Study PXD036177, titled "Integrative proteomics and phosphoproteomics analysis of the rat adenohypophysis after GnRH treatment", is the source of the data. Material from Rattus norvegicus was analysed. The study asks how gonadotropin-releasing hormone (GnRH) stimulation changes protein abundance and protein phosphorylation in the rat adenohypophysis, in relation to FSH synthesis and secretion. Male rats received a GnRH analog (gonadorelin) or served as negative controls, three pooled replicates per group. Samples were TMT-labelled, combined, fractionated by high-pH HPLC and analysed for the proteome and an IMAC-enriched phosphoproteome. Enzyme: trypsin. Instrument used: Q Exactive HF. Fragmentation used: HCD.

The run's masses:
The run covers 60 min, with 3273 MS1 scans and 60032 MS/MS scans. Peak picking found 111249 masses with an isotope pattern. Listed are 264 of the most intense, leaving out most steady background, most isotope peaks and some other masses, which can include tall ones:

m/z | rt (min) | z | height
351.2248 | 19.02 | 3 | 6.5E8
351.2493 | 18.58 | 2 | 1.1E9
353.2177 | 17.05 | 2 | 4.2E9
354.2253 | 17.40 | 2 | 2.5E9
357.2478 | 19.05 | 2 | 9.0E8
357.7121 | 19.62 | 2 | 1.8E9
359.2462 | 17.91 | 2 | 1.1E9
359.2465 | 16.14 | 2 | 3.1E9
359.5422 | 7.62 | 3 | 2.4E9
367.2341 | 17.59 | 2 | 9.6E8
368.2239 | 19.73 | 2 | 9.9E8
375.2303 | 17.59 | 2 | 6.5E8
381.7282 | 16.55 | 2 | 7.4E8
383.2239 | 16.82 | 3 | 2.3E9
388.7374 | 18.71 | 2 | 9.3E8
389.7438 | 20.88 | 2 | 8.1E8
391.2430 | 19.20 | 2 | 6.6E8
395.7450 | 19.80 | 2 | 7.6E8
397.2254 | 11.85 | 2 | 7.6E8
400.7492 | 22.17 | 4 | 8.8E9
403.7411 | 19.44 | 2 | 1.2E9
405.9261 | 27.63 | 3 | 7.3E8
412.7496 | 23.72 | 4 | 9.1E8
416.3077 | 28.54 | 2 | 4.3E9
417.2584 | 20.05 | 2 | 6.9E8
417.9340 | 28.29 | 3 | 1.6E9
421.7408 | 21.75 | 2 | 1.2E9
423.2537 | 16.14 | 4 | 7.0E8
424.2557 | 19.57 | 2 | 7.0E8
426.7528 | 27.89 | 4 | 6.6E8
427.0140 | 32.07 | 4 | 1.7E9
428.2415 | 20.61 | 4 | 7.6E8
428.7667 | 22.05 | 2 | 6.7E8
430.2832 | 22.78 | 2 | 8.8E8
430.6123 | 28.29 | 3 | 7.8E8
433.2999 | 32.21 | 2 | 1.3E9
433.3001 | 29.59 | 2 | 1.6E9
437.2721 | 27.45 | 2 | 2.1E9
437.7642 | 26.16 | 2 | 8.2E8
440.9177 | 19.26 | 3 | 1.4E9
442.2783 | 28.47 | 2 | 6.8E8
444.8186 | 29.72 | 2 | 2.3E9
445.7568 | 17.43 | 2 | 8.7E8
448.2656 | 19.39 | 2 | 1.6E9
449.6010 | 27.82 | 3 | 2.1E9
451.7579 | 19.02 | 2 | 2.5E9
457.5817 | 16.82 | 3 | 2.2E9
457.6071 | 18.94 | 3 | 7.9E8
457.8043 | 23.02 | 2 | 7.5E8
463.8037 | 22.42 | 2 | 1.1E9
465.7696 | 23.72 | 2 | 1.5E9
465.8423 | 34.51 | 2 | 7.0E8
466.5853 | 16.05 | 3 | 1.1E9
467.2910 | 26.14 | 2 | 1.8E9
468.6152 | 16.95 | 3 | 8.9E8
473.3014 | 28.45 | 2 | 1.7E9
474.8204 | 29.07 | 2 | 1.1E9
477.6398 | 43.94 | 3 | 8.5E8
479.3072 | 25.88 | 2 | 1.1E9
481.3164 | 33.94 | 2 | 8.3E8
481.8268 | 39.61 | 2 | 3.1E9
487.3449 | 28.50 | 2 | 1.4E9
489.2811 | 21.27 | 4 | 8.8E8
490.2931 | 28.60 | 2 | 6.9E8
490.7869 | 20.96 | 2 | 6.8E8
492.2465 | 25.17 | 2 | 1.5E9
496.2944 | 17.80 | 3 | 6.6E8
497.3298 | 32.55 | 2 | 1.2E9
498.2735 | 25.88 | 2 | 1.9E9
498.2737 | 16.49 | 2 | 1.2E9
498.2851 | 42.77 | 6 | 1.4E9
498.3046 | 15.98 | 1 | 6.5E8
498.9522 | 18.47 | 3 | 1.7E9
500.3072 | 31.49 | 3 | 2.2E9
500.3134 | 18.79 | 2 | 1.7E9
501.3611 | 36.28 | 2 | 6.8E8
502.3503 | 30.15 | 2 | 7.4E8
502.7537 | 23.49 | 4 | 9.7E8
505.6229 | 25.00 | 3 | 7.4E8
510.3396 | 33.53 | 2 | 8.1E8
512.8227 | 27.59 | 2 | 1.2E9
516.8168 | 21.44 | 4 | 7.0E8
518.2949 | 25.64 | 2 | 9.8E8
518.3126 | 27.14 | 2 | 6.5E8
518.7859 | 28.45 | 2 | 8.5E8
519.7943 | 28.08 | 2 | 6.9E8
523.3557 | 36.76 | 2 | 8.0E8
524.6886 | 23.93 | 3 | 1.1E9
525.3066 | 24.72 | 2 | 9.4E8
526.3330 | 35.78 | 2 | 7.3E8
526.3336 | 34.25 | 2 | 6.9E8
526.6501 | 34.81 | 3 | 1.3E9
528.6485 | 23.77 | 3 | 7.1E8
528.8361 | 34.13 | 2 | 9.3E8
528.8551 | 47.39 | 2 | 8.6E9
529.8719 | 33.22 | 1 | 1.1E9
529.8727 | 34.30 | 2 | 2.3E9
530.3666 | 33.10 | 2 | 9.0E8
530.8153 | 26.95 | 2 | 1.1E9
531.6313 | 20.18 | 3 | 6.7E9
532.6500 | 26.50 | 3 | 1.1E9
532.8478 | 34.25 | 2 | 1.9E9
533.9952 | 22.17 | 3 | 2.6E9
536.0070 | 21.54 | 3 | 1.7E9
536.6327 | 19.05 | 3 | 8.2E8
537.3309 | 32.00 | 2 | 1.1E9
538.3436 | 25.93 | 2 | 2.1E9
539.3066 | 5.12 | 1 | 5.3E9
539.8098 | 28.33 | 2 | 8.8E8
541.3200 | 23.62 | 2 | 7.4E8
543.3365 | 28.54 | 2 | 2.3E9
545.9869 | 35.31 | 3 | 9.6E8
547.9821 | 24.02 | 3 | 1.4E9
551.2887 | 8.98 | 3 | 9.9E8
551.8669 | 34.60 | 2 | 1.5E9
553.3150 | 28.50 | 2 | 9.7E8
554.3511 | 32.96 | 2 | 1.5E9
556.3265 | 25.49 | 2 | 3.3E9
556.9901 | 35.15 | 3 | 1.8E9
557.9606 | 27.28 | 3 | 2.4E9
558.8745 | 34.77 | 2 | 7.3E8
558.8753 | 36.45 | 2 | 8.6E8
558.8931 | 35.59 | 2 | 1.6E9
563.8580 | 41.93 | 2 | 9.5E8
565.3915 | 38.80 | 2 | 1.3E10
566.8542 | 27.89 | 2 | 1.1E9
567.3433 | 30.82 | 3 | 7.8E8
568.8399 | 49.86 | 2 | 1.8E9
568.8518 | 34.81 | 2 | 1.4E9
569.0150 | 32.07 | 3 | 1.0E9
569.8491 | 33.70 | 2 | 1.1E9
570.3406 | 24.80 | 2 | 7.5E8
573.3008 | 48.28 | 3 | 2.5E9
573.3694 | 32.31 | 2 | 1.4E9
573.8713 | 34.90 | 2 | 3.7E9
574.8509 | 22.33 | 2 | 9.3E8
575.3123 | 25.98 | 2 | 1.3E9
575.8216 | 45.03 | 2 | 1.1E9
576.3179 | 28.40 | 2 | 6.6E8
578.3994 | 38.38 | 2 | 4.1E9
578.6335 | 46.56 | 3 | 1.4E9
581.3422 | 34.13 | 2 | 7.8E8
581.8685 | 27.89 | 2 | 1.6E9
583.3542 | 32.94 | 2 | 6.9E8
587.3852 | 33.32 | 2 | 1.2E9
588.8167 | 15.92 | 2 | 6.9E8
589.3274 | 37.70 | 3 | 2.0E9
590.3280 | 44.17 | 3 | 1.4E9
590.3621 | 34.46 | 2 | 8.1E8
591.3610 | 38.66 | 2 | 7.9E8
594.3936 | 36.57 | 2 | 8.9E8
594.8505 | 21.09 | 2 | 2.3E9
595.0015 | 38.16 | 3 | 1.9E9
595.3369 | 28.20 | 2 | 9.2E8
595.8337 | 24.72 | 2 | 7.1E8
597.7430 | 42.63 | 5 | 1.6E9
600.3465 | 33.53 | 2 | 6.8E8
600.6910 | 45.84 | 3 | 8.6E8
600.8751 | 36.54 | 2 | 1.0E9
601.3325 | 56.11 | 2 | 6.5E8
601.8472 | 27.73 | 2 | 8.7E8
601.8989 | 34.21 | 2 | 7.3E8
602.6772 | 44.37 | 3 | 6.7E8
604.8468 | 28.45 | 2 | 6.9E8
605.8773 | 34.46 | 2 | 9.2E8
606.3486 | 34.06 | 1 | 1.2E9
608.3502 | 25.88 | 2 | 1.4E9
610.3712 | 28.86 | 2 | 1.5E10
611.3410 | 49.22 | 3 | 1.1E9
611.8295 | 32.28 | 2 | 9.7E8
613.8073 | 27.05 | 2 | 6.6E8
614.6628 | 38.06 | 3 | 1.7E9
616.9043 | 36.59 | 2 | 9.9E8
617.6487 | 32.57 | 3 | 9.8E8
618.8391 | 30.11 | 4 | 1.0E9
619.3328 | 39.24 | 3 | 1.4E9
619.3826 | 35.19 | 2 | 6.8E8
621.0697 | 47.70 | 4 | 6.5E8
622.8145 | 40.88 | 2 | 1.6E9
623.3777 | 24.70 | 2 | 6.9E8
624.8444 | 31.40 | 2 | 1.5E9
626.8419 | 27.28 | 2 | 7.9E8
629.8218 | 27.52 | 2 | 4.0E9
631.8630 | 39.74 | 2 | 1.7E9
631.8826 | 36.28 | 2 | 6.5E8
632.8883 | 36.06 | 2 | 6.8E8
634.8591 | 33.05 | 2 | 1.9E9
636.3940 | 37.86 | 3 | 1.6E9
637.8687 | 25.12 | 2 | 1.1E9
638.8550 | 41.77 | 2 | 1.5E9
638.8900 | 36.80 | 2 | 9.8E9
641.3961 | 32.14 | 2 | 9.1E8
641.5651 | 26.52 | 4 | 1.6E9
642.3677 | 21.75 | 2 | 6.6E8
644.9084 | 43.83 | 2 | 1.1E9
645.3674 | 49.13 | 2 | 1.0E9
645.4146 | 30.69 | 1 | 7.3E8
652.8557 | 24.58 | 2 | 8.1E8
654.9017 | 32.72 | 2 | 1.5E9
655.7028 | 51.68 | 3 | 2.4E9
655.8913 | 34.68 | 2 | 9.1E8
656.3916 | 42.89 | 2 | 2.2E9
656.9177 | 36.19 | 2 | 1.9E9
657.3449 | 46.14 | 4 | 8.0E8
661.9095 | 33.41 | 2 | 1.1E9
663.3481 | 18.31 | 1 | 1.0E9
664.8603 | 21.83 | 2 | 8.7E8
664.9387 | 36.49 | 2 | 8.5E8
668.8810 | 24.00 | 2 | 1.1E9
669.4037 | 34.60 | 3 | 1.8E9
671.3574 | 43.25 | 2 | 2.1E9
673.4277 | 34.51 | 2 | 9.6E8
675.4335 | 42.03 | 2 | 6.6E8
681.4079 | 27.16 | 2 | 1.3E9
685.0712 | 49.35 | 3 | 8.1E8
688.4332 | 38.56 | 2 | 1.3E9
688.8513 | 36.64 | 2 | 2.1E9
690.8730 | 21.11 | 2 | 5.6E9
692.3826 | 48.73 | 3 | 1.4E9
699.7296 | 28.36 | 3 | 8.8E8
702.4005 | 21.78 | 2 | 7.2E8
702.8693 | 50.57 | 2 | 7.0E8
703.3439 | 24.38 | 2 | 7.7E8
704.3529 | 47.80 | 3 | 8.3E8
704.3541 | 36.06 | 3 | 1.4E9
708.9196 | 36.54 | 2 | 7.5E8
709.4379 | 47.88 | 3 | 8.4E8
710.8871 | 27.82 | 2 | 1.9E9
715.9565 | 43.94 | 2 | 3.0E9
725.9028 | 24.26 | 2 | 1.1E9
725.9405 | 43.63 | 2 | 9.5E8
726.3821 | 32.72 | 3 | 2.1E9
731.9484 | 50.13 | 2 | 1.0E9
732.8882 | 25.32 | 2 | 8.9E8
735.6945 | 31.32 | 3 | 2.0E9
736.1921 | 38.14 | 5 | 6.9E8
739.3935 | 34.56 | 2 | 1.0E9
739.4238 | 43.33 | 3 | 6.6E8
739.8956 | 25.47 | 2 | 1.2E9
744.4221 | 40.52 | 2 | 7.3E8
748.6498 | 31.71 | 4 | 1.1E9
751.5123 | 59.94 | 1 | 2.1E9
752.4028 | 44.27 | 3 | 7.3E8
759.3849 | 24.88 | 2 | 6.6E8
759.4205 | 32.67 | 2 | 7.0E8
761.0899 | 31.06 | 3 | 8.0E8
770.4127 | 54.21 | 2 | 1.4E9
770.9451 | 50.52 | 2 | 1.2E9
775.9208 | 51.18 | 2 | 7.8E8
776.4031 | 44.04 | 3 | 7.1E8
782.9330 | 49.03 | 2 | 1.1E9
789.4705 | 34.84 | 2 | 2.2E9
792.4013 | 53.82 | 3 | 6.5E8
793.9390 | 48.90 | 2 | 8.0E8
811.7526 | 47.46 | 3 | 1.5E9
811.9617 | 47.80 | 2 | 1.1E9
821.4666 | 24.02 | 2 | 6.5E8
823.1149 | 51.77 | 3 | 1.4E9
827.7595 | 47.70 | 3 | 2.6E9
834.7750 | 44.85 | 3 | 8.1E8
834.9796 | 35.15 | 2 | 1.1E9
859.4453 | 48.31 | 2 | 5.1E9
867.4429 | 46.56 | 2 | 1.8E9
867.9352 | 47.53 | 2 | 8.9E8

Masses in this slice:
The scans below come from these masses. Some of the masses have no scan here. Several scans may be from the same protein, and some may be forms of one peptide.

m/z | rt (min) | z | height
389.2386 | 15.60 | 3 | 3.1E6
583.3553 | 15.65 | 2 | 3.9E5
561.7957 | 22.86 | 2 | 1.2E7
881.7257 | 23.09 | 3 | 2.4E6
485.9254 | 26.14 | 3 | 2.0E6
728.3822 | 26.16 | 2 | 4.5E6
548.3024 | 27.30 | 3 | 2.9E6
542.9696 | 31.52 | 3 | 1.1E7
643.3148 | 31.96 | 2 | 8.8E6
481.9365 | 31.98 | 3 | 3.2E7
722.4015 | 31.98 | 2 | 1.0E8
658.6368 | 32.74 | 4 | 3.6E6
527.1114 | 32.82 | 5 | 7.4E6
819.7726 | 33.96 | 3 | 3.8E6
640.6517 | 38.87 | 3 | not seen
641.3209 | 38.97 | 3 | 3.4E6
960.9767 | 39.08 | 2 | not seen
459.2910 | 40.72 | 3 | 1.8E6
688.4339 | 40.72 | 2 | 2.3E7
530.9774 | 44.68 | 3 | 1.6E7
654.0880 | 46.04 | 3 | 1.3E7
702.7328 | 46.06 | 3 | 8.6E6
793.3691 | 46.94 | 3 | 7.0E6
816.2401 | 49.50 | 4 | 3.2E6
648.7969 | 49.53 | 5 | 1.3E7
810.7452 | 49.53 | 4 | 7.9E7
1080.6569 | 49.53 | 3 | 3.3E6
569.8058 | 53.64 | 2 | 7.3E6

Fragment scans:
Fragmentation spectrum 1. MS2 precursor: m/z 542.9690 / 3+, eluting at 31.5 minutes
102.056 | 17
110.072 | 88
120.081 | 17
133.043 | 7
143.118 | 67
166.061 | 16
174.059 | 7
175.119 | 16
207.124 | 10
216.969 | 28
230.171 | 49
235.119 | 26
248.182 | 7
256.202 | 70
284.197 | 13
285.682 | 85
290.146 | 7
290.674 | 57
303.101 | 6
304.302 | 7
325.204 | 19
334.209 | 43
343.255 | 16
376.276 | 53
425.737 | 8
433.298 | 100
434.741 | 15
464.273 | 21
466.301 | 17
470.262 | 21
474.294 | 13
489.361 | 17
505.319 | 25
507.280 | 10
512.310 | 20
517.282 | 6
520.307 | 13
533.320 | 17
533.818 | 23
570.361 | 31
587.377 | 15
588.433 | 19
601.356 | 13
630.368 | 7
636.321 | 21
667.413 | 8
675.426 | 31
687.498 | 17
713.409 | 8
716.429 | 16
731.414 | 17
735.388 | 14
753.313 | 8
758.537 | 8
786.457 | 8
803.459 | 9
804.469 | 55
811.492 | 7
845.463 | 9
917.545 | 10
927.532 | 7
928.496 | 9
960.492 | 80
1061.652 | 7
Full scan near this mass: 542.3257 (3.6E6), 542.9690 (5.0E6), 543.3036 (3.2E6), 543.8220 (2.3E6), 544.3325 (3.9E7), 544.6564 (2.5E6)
Possible peptides:
1) [+229.1629]-LMLEEDPHGK[+229.1629] (very strong, 99%)
Annotated peaks: Imm-E 102.06; Imm-H 110.07; cleaved tag 230.17; y3^2 285.68; y4^2 334.21; b1 343.26; y1 376.28; y2 433.30; b2 474.29; y3 570.36; b3 587.38; y4 667.41; b4 716.43; b5 845.46; b6 960.49

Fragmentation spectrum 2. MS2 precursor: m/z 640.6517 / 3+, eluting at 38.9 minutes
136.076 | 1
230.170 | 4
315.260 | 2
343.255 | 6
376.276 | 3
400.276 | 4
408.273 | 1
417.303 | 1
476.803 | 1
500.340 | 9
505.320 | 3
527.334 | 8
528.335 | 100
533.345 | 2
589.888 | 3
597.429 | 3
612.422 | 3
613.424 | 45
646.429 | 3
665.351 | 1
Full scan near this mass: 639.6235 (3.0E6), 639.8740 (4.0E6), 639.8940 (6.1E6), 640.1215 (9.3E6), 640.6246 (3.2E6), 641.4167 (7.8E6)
Possible peptides:
1) [+229.1629]-C[+57.0215]EPGWEGPLC[+57.0215]EK[+229.1629] (strong, 90%)
Annotated peaks: cleaved tag 230.17; y1 376.28; y2 505.32; y3 665.35

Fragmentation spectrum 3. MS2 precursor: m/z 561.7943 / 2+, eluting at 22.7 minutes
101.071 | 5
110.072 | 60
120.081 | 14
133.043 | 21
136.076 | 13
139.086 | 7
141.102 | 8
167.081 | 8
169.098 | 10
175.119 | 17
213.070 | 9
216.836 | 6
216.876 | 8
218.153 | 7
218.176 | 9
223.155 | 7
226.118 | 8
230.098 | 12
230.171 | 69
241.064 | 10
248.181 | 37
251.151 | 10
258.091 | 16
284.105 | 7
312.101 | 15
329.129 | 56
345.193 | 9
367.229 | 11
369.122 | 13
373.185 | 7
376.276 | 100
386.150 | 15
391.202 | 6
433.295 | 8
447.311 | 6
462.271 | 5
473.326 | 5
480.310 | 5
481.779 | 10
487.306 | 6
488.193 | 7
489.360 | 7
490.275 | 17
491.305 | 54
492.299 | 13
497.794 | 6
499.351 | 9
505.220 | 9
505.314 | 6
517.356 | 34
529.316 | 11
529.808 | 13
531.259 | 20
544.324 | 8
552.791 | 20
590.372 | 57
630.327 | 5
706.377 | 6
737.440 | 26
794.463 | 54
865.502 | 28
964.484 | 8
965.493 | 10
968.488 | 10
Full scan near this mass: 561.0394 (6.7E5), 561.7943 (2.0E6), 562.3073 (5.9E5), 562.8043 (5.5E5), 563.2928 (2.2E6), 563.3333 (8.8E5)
Possible peptides:
1) C[+57.0215]PAGFVDK[+229.1629] (very strong, 99%)
Annotated peaks: Imm-F 120.08; a1 133.04; int. PA-28 141.10; int. PA 169.10; int. PAG 226.12; a2 230.10; cleaved tag 230.17; b2 258.09; b3 329.13; int. PAGF 373.19; y1 376.28; b4 386.15; y7^2 481.78; y2 491.31; p-18^2 552.79; y3 590.37; y4 737.44; y5 794.46; y6 865.50

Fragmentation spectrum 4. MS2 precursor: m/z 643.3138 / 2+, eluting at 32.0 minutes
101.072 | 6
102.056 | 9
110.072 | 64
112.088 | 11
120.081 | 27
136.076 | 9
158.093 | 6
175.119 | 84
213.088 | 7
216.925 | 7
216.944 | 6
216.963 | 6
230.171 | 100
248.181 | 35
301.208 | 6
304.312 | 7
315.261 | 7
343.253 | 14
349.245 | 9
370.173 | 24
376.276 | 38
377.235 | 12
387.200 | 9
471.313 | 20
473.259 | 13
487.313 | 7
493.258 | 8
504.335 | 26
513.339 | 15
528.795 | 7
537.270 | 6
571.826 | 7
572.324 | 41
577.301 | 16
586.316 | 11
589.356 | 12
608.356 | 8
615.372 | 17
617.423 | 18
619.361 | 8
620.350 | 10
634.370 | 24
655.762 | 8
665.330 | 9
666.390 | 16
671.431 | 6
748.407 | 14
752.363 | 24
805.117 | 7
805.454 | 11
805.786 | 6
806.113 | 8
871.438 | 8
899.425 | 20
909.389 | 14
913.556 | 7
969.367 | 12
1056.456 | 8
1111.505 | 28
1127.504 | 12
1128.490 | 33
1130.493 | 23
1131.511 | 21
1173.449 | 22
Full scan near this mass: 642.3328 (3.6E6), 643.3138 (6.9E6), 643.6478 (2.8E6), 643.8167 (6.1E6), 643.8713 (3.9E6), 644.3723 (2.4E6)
Possible peptides:
1) [+229.1629]-FC[+57.0215]AGSFPDR (very strong, 99%)
Annotated peaks: Imm-R-17 112.09; Imm-F 120.08; y1-17 158.09; y1 175.12; cleaved tag 230.17; a1 349.25; y3-17 370.17; b1 377.24; y3 387.20; b2 537.27; b4 665.33; b5 752.36; a6 871.44; b6 899.43; y8 909.39; b8 1111.51

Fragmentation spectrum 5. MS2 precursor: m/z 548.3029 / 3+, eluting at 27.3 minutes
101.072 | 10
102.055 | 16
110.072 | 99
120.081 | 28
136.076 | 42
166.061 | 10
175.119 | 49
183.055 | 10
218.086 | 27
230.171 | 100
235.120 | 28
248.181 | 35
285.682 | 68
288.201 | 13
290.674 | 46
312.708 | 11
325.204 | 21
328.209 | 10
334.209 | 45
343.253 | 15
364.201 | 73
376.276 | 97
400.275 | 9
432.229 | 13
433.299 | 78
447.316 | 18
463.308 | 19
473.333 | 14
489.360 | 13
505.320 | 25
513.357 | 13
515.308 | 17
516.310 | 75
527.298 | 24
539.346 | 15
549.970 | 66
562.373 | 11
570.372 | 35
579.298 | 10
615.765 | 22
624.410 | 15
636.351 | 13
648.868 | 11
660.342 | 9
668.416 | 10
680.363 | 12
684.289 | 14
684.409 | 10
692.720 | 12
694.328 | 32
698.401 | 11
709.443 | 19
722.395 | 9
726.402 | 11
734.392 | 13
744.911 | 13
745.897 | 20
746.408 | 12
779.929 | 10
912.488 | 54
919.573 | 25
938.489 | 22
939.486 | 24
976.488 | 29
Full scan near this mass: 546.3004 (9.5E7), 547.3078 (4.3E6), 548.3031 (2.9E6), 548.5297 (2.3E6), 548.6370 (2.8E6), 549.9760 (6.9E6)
Against scan 1, the neutral mass is about 16.00 Da heavier. Recurring here: that scan's b1, y1, y2, y3^2 and y4^2. Moved by the same mass: scan 1's b6 to 976.49.
Possible peptides:
1) [+229.1629]-LM[+15.9949]LEEDPHGK[+229.1629] (strong, 95%)
Annotated peaks: Imm-E 102.06; Imm-H 110.07; cleaved tag 230.17; y3^2 285.68; y4^2 334.21; b1 343.25; y1 376.28; y2 433.30; b4-64 668.42; b6-64 912.49; b6 976.49

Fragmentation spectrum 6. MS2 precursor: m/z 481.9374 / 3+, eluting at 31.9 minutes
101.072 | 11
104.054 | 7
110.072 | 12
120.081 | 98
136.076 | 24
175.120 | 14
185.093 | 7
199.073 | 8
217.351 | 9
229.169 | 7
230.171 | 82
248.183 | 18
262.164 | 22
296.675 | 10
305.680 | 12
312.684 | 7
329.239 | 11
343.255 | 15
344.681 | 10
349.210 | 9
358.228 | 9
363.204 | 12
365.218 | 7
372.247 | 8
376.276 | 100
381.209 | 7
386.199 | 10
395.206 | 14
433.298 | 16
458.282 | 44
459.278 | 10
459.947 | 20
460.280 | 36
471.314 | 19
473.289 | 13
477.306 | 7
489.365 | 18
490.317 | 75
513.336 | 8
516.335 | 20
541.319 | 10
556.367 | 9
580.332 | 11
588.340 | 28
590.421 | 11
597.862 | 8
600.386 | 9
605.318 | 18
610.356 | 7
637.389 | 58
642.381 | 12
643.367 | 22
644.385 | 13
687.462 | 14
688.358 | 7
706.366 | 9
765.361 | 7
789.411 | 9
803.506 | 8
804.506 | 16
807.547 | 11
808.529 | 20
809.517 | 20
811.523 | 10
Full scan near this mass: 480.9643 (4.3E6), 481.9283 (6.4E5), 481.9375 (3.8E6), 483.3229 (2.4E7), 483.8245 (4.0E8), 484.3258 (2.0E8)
Possible peptides:
1) [+229.1629]-IDM[+15.9949]TTFNK[+229.1629] (very strong, 99%)
Annotated peaks: Imm-M 104.05; Imm-F 120.08; cleaved tag 230.17; b1 343.26; y1 376.28; b2 458.28; y2-17 473.29; y2 490.32; b3-64 541.32; b3 605.32; y3 637.39; b4-18 688.36; b4 706.37; b5-18 789.41

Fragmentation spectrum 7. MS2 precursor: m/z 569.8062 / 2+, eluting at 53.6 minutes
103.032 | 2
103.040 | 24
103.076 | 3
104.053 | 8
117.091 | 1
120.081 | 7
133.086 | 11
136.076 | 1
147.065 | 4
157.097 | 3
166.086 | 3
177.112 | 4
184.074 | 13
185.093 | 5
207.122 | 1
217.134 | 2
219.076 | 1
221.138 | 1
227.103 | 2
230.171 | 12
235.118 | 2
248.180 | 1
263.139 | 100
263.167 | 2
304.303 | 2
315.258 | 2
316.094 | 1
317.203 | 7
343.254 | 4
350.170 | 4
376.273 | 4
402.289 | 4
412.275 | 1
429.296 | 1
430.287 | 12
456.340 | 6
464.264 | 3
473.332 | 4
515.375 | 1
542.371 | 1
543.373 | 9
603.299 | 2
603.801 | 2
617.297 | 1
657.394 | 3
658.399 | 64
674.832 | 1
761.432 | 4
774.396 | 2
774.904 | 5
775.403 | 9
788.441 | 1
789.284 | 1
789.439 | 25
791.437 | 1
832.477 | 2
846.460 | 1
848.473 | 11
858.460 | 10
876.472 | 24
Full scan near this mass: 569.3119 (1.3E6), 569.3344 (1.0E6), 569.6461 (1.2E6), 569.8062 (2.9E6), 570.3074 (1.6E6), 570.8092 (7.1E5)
Possible peptides:
1) [+229.1629]-SILDMSPF (very strong, 99%)
Annotated peaks: Imm-M 104.05; Imm-F 120.08; int. SP-28 157.10; y1 166.09; int. SP 185.09; cleaved tag 230.17; y2 263.14; b1 317.20; y3 350.17; a2 402.29; b2-18 412.28; b2 430.29; a3 515.38; b3 543.37; b4 658.40; b5 789.44; a6 848.47; b6-18 858.46; b6 876.47

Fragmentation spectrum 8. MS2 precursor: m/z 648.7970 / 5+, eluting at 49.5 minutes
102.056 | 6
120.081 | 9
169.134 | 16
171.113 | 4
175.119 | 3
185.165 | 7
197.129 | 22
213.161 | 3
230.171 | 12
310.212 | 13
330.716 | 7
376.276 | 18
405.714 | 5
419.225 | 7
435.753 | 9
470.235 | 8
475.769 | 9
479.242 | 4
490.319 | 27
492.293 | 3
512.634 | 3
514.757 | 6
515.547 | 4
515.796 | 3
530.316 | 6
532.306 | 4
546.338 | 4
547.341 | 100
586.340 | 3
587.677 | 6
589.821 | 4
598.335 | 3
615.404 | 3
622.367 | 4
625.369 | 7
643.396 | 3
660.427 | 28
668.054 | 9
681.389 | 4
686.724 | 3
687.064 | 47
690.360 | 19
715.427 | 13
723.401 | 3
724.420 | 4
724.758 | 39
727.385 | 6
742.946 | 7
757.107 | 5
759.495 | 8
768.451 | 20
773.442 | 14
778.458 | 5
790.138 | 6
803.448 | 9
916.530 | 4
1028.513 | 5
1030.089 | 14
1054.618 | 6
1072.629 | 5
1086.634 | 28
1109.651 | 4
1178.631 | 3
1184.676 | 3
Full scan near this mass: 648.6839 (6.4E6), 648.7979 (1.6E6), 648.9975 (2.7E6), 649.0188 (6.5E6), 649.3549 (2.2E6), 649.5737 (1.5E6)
Possible peptides:
1) [+229.1629]-NELHNLLDK[+229.1629]PQLQGIPVLVLGNK[+229.1629] (very strong, 99%)
Annotated peaks: Imm-E 102.06; int. PV-28 169.13; int. GI 171.11; int. VL-28 185.17; int. PV 197.13; int. VL 213.16; cleaved tag 230.17; int. IPV 310.21; y4^2 330.72; y1 376.28; b5^2 419.23; b6^2 475.77; y2 490.32; b9^3 512.63; y3-17 530.32; b7^2 532.31; y3 547.34; b3 586.34; b11^3 587.68; b8^2 589.82; b12^3 625.37; y4-17 643.40; y4 660.43; b13^3 668.05; b14^3 687.06; b4 723.40; b15^3 724.76; b16^3 757.11; y5 759.50; b9^2 768.45; b17^3 790.14; b14^2 1030.09; b15^2 1086.63; b8 1178.63
Another precursor seems to contribute: [+229.1629]-EPAAETEALLGMDLVR (3+, m/z 648.68): y1 175.12; y6 690.36; b5 727.39; y7 803.45; y8 916.53; b8 1028.51

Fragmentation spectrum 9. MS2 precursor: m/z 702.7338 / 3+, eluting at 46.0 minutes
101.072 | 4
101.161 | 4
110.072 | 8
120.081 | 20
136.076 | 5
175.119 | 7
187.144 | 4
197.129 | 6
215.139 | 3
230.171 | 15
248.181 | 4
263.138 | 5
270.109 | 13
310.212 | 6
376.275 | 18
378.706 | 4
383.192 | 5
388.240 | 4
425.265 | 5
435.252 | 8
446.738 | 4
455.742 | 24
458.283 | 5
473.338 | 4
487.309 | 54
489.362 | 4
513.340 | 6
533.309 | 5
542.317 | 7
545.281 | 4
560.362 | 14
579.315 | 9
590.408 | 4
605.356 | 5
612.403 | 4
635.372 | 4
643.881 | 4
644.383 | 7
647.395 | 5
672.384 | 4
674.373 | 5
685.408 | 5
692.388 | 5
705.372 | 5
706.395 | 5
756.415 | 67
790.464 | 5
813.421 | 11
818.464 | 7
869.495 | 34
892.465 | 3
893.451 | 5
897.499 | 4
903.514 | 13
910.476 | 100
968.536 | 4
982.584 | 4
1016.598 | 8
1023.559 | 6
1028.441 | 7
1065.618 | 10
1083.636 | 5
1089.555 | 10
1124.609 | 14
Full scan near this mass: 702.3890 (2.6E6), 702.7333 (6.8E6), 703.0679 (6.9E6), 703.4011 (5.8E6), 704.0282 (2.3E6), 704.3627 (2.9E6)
Possible peptides:
1) [+229.1629]-SAVPGDLLTLPGTTEHLR (very strong, 99%)
Annotated peaks: Imm-H 110.07; y1 175.12; int. LT-28 187.14; int. VP 197.13; int. LT 215.14; cleaved tag 230.17; int. PGD 270.11; y6^2 378.71; int. PGDL 383.19; b2 388.24; y3 425.27; y8-18^2 446.74; y8^2 455.74; b3 487.31; b6 756.42; y7 813.42; b7 869.50; y8-18 892.47; y8-17 893.45; y8 910.48; b8 982.58; y9 1023.56; b9-18 1065.62; b9 1083.64; y10 1124.61

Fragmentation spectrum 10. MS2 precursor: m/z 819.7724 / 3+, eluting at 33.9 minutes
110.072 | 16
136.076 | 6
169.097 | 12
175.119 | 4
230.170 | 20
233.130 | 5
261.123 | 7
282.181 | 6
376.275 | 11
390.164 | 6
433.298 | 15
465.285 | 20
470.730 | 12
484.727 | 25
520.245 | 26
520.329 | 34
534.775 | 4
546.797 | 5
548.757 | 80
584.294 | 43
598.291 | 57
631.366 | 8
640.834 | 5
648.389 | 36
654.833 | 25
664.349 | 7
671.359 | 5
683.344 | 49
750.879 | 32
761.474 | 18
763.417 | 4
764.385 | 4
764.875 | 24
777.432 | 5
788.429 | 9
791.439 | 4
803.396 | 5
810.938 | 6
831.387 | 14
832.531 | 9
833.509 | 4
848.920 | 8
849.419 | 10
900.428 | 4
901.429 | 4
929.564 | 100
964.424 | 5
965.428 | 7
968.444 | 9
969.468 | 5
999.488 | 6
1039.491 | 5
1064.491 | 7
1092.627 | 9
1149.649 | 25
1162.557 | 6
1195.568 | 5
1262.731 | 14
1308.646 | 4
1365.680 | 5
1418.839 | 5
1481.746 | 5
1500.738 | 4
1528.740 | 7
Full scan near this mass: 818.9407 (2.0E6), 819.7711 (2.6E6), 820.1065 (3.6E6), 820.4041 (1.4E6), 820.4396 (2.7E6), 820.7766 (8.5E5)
Possible peptides:
1) [+229.1629]-PTENC[+57.0215]HAGVLGYPAIQSGK[+229.1629] (very strong, 99%)
Annotated peaks: Imm-H 110.07; Imm-Y 136.08; int. PA 169.10; cleaved tag 230.17; int. YP-28 233.13; int. YP 261.12; int. PAI 282.18; y1 376.28; y2 433.30; y7^2 465.29; b6^2 484.73; b7^2 520.25; y3 520.33; b8^2 548.76; b9^2 598.29; y4-17 631.37; y4 648.39; b10^2 654.83; b4 671.36; b11^2 683.34; y5 761.47; b12^2 764.88; a5 803.40; b5 831.39; b14^2 848.92; b14^2+i 849.42; y7 929.56; b6 968.44; b7 1039.49; y8 1092.63; y9 1149.65; b9 1195.57; y10 1262.73; b11 1365.68; b12 1528.74

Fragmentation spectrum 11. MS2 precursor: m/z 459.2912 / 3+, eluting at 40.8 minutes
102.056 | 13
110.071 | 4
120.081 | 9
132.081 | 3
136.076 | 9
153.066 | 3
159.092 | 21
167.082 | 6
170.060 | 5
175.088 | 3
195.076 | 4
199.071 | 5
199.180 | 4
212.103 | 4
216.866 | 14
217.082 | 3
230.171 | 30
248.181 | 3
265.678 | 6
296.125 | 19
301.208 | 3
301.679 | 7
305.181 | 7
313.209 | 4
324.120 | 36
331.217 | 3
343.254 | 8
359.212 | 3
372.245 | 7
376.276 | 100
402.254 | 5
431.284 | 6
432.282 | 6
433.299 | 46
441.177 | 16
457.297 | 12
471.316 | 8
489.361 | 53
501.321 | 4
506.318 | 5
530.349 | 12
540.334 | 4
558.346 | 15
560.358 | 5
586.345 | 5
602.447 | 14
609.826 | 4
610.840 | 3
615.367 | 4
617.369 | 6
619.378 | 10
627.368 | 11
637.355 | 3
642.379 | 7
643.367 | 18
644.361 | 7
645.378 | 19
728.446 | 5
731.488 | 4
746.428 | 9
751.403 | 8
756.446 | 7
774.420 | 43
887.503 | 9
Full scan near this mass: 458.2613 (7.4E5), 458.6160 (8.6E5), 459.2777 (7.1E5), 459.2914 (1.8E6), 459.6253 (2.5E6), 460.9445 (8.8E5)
Possible peptides:
1) [+229.1629]-LNTSELIK[+229.1629] (very strong, 99%)
Annotated peaks: Imm-E 102.06; int. SE-18 199.07; int. SE 217.08; cleaved tag 230.17; b1 343.25; y1 376.28; b2 457.30; y2 489.36; a3 530.35; b3-18 540.33; b3 558.35; y3 602.45; b4-18 627.37; b4 645.38; y4 731.49; a5 746.43; b5 774.42; b6 887.50

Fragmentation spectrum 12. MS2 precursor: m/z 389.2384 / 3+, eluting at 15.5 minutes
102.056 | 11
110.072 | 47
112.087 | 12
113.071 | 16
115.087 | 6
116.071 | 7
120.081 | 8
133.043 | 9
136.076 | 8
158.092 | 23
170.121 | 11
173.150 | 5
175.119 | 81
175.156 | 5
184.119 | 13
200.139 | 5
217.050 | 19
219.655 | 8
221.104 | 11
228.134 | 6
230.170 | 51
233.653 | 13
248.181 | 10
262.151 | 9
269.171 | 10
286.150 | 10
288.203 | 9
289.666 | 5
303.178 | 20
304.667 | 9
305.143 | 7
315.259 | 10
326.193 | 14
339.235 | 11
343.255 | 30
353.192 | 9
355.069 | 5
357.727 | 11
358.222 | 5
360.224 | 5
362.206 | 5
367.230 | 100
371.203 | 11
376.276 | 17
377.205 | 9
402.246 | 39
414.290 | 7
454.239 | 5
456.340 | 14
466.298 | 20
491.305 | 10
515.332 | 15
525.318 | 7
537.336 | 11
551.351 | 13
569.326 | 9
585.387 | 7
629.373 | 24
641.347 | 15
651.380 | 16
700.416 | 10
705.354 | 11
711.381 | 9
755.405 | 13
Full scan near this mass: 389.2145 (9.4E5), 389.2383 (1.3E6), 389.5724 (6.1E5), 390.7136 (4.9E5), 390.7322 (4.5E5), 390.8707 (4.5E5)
Possible peptides:
1) [+229.1629]-HVANIVQR (very strong, 99%)
Annotated peaks: Imm-H 110.07; Imm-R-17 112.09; y1-17 158.09; y1 175.12; b1^2 184.12; int. NI-28 200.14; int. NI 228.13; cleaved tag 230.17; b2^2 233.65; b3^2 269.17; y2-17 286.15; y2 303.18; b4^2 326.19; a1 339.24; b1 367.23; y3 402.25; b2 466.30; y4 515.33; b3 537.34; y5 629.37; b4 651.38; y6 700.42

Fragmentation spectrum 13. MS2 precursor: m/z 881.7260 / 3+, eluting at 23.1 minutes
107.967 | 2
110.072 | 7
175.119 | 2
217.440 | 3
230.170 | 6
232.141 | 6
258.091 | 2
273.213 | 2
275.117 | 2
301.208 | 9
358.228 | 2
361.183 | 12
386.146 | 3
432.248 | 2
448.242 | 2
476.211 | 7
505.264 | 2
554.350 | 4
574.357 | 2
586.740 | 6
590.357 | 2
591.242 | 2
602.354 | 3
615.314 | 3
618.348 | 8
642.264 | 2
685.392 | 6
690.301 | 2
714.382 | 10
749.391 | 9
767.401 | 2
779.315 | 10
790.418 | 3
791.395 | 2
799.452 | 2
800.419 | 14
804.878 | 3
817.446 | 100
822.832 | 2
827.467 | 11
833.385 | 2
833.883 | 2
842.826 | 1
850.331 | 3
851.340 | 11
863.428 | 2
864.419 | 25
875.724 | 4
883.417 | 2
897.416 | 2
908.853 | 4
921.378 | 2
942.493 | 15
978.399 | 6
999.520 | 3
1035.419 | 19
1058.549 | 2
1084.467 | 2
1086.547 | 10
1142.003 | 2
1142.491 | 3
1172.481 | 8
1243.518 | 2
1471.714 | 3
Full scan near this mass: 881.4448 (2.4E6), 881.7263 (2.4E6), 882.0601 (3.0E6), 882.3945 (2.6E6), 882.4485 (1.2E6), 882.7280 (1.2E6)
Possible peptides:
1) [+229.1629]-AGPC[+57.0215]VIN[+0.9840]GSPC[+57.0215]QHGGAC[+57.0215]VDDEGR (very strong, 99%)
Annotated peaks: Imm-H 110.07; y1 175.12; cleaved tag 230.17; y2 232.14; int. PC[+57.0215] 258.09; a1 273.21; b1 301.21; b2 358.23; y3 361.18; y4 476.21; y11^2 586.74; y5 591.24; b4 615.31; y12-17^2 642.26; y6 690.30; b5 714.38; y14^2 779.32; b13^2 804.88; y15^2 822.83; b6 827.47; b14^2 833.39; b14^2+i 833.88; y16-17^2 842.83; y7 850.33; y16^2 851.34; p-18^3 875.72; b16^2 897.42; y17^2 908.85; y8 921.38; b7 942.49; y9 978.40; b8 999.52; y10 1035.42; a9 1058.55; b9 1086.55; b20^2 1142.00; y11 1172.48

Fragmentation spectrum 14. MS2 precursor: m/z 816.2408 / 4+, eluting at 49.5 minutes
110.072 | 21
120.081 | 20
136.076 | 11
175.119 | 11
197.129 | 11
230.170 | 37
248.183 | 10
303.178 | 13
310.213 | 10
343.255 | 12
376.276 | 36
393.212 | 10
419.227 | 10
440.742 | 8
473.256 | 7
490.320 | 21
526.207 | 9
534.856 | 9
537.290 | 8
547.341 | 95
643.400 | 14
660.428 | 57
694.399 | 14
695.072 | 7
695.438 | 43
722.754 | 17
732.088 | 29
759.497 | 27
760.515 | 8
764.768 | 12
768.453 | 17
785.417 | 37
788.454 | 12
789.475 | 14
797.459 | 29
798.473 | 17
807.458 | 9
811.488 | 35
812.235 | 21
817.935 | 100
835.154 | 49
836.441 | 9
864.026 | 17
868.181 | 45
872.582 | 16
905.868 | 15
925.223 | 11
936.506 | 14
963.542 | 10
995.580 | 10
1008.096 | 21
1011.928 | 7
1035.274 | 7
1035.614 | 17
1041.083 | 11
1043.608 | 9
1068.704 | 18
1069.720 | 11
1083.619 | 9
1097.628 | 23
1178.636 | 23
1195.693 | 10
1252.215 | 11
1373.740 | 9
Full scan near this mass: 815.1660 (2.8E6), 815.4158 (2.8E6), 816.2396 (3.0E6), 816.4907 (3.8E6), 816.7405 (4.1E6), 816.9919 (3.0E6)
Possible peptides: unknown

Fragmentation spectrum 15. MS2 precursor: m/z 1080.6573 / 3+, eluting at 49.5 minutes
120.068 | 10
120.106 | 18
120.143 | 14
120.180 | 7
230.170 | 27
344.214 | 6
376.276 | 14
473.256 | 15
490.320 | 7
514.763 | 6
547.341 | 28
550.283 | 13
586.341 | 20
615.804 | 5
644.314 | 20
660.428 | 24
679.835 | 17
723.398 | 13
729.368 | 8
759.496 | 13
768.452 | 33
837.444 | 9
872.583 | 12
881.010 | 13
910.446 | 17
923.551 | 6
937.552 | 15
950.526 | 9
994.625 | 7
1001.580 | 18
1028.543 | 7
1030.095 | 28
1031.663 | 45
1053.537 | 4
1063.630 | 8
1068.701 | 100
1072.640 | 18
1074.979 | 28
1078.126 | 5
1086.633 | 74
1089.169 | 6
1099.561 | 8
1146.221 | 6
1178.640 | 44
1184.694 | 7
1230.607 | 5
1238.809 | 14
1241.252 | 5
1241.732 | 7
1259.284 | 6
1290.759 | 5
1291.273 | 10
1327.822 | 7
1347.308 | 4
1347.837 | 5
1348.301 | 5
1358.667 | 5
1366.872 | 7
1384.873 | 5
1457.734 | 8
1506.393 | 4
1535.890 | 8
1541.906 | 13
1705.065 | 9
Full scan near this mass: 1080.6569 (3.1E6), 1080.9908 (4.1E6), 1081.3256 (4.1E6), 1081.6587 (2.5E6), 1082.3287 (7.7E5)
The same neutral mass as scan 8, in a different charge state and at about the same time. Recurring here: that scan's b9^2, b14^2, b15^2, y1, y2, y3, y4 and y5.
Possible peptides:
1) [+229.1629]-NELHNLLDK[+229.1629]PQLQGIPVLVLGNK[+229.1629] (very strong, 99%)
Annotated peaks: cleaved tag 230.17; b1 344.21; y1 376.28; b2 473.26; y2 490.32; y3 547.34; b3 586.34; y4 660.43; b4 723.40; y5 759.50; b9^2 768.45; b5 837.44; y6 872.58; b11^2 881.01; b12^2 937.55; b6 950.53; b13^2 1001.58; b14^2 1030.10; y15^2 1031.66; y8 1068.70; p-17^3 1074.98; b15-17^2 1078.13; b15^2 1086.63; y16^2 1089.17; b8 1178.64; b17^2 1184.69; y10 1238.81; y19^2 1259.28; b19^2 1290.76; y20^2 1327.82; b20^2 1347.31; y11 1366.87; b9 1535.89; y14 1705.07

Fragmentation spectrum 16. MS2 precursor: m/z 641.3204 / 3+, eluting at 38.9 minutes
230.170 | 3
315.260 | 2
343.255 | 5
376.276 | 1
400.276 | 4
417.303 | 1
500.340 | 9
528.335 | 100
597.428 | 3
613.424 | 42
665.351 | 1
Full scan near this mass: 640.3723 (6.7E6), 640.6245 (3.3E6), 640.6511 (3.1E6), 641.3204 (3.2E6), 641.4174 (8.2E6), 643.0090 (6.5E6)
Possible peptides:
1) [+229.1629]-C[+57.0215]EPGWEGPLC[+57.0215]EK[+229.1629] isolated at M+2 (weak, 45%)
Annotated peaks: cleaved tag 230.17; y1 376.28; y3 665.35

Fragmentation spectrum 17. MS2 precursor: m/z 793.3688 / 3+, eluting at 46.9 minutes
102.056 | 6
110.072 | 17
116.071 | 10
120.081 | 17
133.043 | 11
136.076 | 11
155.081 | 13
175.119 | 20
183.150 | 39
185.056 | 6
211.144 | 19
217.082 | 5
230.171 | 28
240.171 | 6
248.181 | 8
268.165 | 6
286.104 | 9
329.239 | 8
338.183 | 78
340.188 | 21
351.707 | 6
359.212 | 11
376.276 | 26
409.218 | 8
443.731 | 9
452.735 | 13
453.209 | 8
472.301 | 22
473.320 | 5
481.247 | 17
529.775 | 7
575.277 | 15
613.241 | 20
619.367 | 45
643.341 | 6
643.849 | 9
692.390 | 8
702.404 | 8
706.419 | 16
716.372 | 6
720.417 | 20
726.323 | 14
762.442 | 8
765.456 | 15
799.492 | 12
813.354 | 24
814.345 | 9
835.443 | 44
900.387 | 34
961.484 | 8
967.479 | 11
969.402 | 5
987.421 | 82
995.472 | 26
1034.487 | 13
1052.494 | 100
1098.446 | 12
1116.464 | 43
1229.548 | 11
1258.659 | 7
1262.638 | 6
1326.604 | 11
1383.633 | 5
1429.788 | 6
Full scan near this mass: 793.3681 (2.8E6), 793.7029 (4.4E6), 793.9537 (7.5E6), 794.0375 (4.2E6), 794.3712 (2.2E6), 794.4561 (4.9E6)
Possible peptides:
1) [+229.1629]-ELFTDC[+57.0215]GPLESSSLC[+57.0215]DYR (very strong, 99%)
Annotated peaks: Imm-E 102.06; Imm-F 120.08; Imm-C(cam) 133.04; Imm-Y 136.08; int. GP 155.08; y1 175.12; int. PL-28 183.15; int. PL 211.14; int. TD 217.08; cleaved tag 230.17; int. GPL 268.17; y2 338.18; int. PLE 340.19; b1 359.21; y3 453.21; b2 472.30; y4 613.24; b3 619.37; b4-18 702.40; b4 720.42; y5 726.32; y6 813.35; b5 835.44; y7 900.39; a6 967.48; y8-18 969.40; y8 987.42; b6 995.47; b7-18 1034.49; b7 1052.49; y9-18 1098.45; y9 1116.46; y10 1229.55; b9 1262.64; y11 1326.60; y12 1383.63

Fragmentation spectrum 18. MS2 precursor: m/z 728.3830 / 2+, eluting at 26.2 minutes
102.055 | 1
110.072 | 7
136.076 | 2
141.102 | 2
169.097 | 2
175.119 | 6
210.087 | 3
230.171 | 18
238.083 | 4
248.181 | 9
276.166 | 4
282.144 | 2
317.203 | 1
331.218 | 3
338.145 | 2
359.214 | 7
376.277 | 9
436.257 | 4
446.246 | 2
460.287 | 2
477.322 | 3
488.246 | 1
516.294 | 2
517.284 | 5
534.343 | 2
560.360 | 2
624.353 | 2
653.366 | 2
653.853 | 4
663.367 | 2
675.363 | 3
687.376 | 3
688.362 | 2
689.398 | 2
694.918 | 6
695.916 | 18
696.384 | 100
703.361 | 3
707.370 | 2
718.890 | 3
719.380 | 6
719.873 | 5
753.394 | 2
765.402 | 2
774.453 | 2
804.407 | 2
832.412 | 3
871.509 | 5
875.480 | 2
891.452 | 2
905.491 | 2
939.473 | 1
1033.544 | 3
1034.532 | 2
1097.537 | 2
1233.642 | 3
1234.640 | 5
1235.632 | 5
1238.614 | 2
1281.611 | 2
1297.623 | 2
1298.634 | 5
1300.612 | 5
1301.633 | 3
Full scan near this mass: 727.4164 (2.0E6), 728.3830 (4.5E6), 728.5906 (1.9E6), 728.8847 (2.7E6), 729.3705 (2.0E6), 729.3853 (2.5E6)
Possible peptides:
1) [+229.1629]-ESAWEM[+15.9949]TK[+229.1629] (very strong, 99%)
Annotated peaks: Imm-E 102.06; cleaved tag 230.17; a1 331.22; b1 359.21; y1 376.28; b2 446.25; y2 477.32; b3 517.28; y3-64 560.36; y3 624.35; a4 675.36; y4-64 689.40; p-64^2 696.38; b4 703.36; p-18^2 719.38; p-17^2 719.87; y4 753.39; a5 804.41; b5 832.41; y5-64 875.48; y5 939.47; y7 1097.54

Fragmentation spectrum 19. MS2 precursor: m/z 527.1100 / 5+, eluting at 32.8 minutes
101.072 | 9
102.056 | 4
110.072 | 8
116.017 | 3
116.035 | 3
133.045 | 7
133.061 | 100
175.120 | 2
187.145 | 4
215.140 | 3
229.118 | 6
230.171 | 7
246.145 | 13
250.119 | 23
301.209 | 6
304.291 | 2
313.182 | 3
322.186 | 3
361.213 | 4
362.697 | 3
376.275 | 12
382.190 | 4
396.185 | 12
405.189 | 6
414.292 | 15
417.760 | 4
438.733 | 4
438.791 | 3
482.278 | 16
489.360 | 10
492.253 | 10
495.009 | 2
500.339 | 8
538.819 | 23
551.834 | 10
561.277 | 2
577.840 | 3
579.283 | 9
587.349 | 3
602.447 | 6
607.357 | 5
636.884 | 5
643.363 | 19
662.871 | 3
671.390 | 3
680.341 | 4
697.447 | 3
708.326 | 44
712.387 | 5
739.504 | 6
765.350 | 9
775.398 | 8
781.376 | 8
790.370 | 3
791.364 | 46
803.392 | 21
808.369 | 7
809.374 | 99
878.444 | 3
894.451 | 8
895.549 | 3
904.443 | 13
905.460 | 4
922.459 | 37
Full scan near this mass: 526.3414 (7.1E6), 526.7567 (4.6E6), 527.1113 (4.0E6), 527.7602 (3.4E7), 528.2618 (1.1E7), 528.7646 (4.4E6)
Possible peptides:
1) [+229.1629]-LTPGVHELPVQQPEHHILK[+229.1629] isolated at M+1 (strong, 95%)
Annotated peaks: Imm-Q 101.07; Imm-E 102.06; Imm-H 110.07; cleaved tag 230.17; y1 376.28; b6^2 417.76; y5^2 438.79; b7^2 482.28; y2 489.36; b8^2 538.82; y7^2 551.83; b9^2 587.35; y3 602.45; y8-17^2 607.36; b10^2 636.88; y9-17^2 671.39; b5 697.45; y4 739.50

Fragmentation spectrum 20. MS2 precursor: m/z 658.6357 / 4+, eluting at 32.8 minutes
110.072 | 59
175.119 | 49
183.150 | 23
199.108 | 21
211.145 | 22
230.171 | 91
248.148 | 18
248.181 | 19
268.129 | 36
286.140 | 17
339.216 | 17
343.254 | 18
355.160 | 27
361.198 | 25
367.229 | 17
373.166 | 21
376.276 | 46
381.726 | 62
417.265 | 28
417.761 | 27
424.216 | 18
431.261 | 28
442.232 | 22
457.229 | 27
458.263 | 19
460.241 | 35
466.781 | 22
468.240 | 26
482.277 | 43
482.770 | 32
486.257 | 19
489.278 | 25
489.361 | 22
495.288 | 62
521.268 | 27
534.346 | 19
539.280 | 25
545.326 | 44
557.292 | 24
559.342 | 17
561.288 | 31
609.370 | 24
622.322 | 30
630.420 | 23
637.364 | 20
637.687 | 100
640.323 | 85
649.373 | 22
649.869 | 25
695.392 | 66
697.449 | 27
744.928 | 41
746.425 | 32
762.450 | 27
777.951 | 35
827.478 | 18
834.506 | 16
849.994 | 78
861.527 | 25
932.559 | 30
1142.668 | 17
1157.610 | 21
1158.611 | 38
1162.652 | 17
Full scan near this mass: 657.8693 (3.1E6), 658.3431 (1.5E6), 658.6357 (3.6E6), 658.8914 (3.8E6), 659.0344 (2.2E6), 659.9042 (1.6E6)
Possible peptides:
1) [+229.1629]-LTPGVHELPVQQPEHHILK[+229.1629] isolated at M+1 (moderate, 75%)
Annotated peaks: Imm-H 110.07; cleaved tag 230.17; b1 343.25; y1 376.28; b6^2 417.76; b7^2 482.28; y2 489.36; b5 697.45; y11^2 777.95; b6 834.51

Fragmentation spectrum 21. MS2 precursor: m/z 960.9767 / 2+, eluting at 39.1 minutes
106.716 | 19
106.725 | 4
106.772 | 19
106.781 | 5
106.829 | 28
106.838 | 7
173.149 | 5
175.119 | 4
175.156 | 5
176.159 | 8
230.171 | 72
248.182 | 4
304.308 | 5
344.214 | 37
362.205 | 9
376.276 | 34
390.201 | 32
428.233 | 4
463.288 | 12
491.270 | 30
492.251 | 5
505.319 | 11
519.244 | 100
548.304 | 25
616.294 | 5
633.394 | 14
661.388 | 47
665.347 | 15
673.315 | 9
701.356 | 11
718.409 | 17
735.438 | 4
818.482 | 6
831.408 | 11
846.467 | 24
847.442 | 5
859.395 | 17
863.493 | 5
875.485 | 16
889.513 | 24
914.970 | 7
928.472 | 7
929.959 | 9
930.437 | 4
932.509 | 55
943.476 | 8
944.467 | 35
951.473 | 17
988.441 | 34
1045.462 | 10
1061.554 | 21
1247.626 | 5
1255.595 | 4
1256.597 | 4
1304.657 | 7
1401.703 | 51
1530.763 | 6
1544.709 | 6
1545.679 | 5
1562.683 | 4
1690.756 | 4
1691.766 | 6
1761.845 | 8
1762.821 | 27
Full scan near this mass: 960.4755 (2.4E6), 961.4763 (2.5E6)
Possible peptides:
1) [+229.1629]-C[+57.0215]EPGWEGPLC[+57.0215]EK[+229.1629] isolated at M+1 (very strong, 99%)
Annotated peaks: cleaved tag 230.17; a1 362.21; y1 376.28; b1 390.20; y2 505.32; b2 519.24; b3 616.29; y3 665.35; b4 673.32; y10^2 701.36; a5 831.41; b5 859.40; y5 875.49; y6 932.51; p-18^2 951.47; b6 988.44; b7 1045.46; y7 1061.55; y8 1247.63; b9 1255.60; b9+i 1256.60; y9 1304.66; y10 1401.70

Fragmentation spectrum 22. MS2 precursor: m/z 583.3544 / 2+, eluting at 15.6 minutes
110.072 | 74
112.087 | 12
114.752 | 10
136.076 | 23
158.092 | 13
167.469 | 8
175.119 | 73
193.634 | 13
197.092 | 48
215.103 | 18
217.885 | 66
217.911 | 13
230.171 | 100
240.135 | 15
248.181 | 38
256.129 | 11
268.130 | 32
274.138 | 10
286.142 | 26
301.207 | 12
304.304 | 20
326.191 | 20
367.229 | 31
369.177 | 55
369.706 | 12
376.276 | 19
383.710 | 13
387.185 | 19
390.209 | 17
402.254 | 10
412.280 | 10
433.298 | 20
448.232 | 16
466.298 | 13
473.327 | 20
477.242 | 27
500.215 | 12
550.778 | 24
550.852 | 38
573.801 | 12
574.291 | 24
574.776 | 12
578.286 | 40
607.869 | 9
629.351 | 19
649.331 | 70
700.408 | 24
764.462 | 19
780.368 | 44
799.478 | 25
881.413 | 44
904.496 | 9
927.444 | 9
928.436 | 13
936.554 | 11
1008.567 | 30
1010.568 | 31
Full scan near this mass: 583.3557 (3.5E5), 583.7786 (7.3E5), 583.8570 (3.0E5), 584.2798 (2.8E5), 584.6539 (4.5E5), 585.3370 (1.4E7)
Same neutral mass as scan 12, in a different charge state and at about the same time. Shared peaks include that scan's b1, b2, b4^2, y1 and y6.
Possible peptides:
1) [+229.1629]-HVANIVQR (very strong, 98%)
Annotated peaks: Imm-H 110.07; Imm-R-17 112.09; y1-17 158.09; y1 175.12; cleaved tag 230.17; b4^2 326.19; b1 367.23; b2 466.30; y6 700.41; b5 764.46; y7 799.48

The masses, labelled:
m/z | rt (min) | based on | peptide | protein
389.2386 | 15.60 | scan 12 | [+229.1629]-HVANIVQR | Trim5
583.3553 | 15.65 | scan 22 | [+229.1629]-HVANIVQR | Trim5
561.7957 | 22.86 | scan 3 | C[+57.0215]PAGFVDK[+229.1629] | Dlk1
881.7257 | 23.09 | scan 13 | [+229.1629]-AGPC[+57.0215]VIN[+0.9840]GSPC[+57.0215]QHGGAC[+57.0215]VDDEGR | Dlk1
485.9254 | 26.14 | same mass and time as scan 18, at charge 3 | [+229.1629]-ESAWEM[+15.9949]TK[+229.1629] | Clcn3
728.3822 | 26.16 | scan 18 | [+229.1629]-ESAWEM[+15.9949]TK[+229.1629] | Clcn3
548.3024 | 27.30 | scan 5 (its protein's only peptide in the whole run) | [+229.1629]-LM[+15.9949]LEEDPHGK[+229.1629] | Icam2 (rests on one peptide)
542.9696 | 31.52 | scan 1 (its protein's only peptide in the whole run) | [+229.1629]-LMLEEDPHGK[+229.1629] | Icam2 (rests on one peptide)
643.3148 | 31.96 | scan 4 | [+229.1629]-FC[+57.0215]AGSFPDR | Trim5
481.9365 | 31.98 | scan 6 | [+229.1629]-IDM[+15.9949]TTFNK[+229.1629] | Dlk1
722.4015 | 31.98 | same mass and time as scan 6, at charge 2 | [+229.1629]-IDM[+15.9949]TTFNK[+229.1629] | Dlk1
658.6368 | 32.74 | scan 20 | [+229.1629]-LTPGVHELPVQQPEHHILK[+229.1629] isolated at M+1 (uncertain) | Dlk1, if the peptide is right
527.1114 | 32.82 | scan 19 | [+229.1629]-LTPGVHELPVQQPEHHILK[+229.1629] isolated at M+1 | Dlk1
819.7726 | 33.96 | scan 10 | [+229.1629]-PTENC[+57.0215]HAGVLGYPAIQSGK[+229.1629] | Trim5
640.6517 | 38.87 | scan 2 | [+229.1629]-C[+57.0215]EPGWEGPLC[+57.0215]EK[+229.1629] | Dlk1
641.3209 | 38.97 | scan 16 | [+229.1629]-C[+57.0215]EPGWEGPLC[+57.0215]EK[+229.1629] isolated at M+2 (only a guess) | Dlk1, if the peptide is right
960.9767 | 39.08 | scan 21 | [+229.1629]-C[+57.0215]EPGWEGPLC[+57.0215]EK[+229.1629] isolated at M+1 | Dlk1
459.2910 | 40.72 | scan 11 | [+229.1629]-LNTSELIK[+229.1629] | Clcn3
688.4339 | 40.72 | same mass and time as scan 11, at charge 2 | [+229.1629]-LNTSELIK[+229.1629] | Clcn3
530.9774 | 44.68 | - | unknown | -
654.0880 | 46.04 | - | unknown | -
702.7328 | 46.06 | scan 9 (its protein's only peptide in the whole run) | [+229.1629]-SAVPGDLLTLPGTTEHLR | Kti12 (rests on one peptide)
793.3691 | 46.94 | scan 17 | [+229.1629]-ELFTDC[+57.0215]GPLESSSLC[+57.0215]DYR | Clcn3
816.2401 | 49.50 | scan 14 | unknown | -
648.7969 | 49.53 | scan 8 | [+229.1629]-NELHNLLDK[+229.1629]PQLQGIPVLVLGNK[+229.1629] | Arl8b
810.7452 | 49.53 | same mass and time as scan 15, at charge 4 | [+229.1629]-NELHNLLDK[+229.1629]PQLQGIPVLVLGNK[+229.1629] | Arl8b
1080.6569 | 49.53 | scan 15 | [+229.1629]-NELHNLLDK[+229.1629]PQLQGIPVLVLGNK[+229.1629] | Arl8b
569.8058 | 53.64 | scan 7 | [+229.1629]-SILDMSPF | Clcn3

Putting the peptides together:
- Scans 2, 3, 6, 13, 19 and 21: 5 peptides of Protein delta homolog 1 (Dlk1, O70534). These scans cover residues 45-56, 128-150, 196-203, 268-286 and 369-376 of its 383 residues. Scans 16 and 20 may belong here too.
- Scans 4, 10, 12 and 22: 3 peptides of Similar to 9230105E10Rik protein (Trim5, F7FKX1). These scans cover residues 72-79, 334-352 and 482-490 of its 511 residues.
- Scans 7, 11, 17 and 18: 4 peptides of H(+)/Cl(-) exchange transporter 3 (Clcn3, P51792). These scans cover residues 113-120, 450-475 and 753-760 of its 818 residues.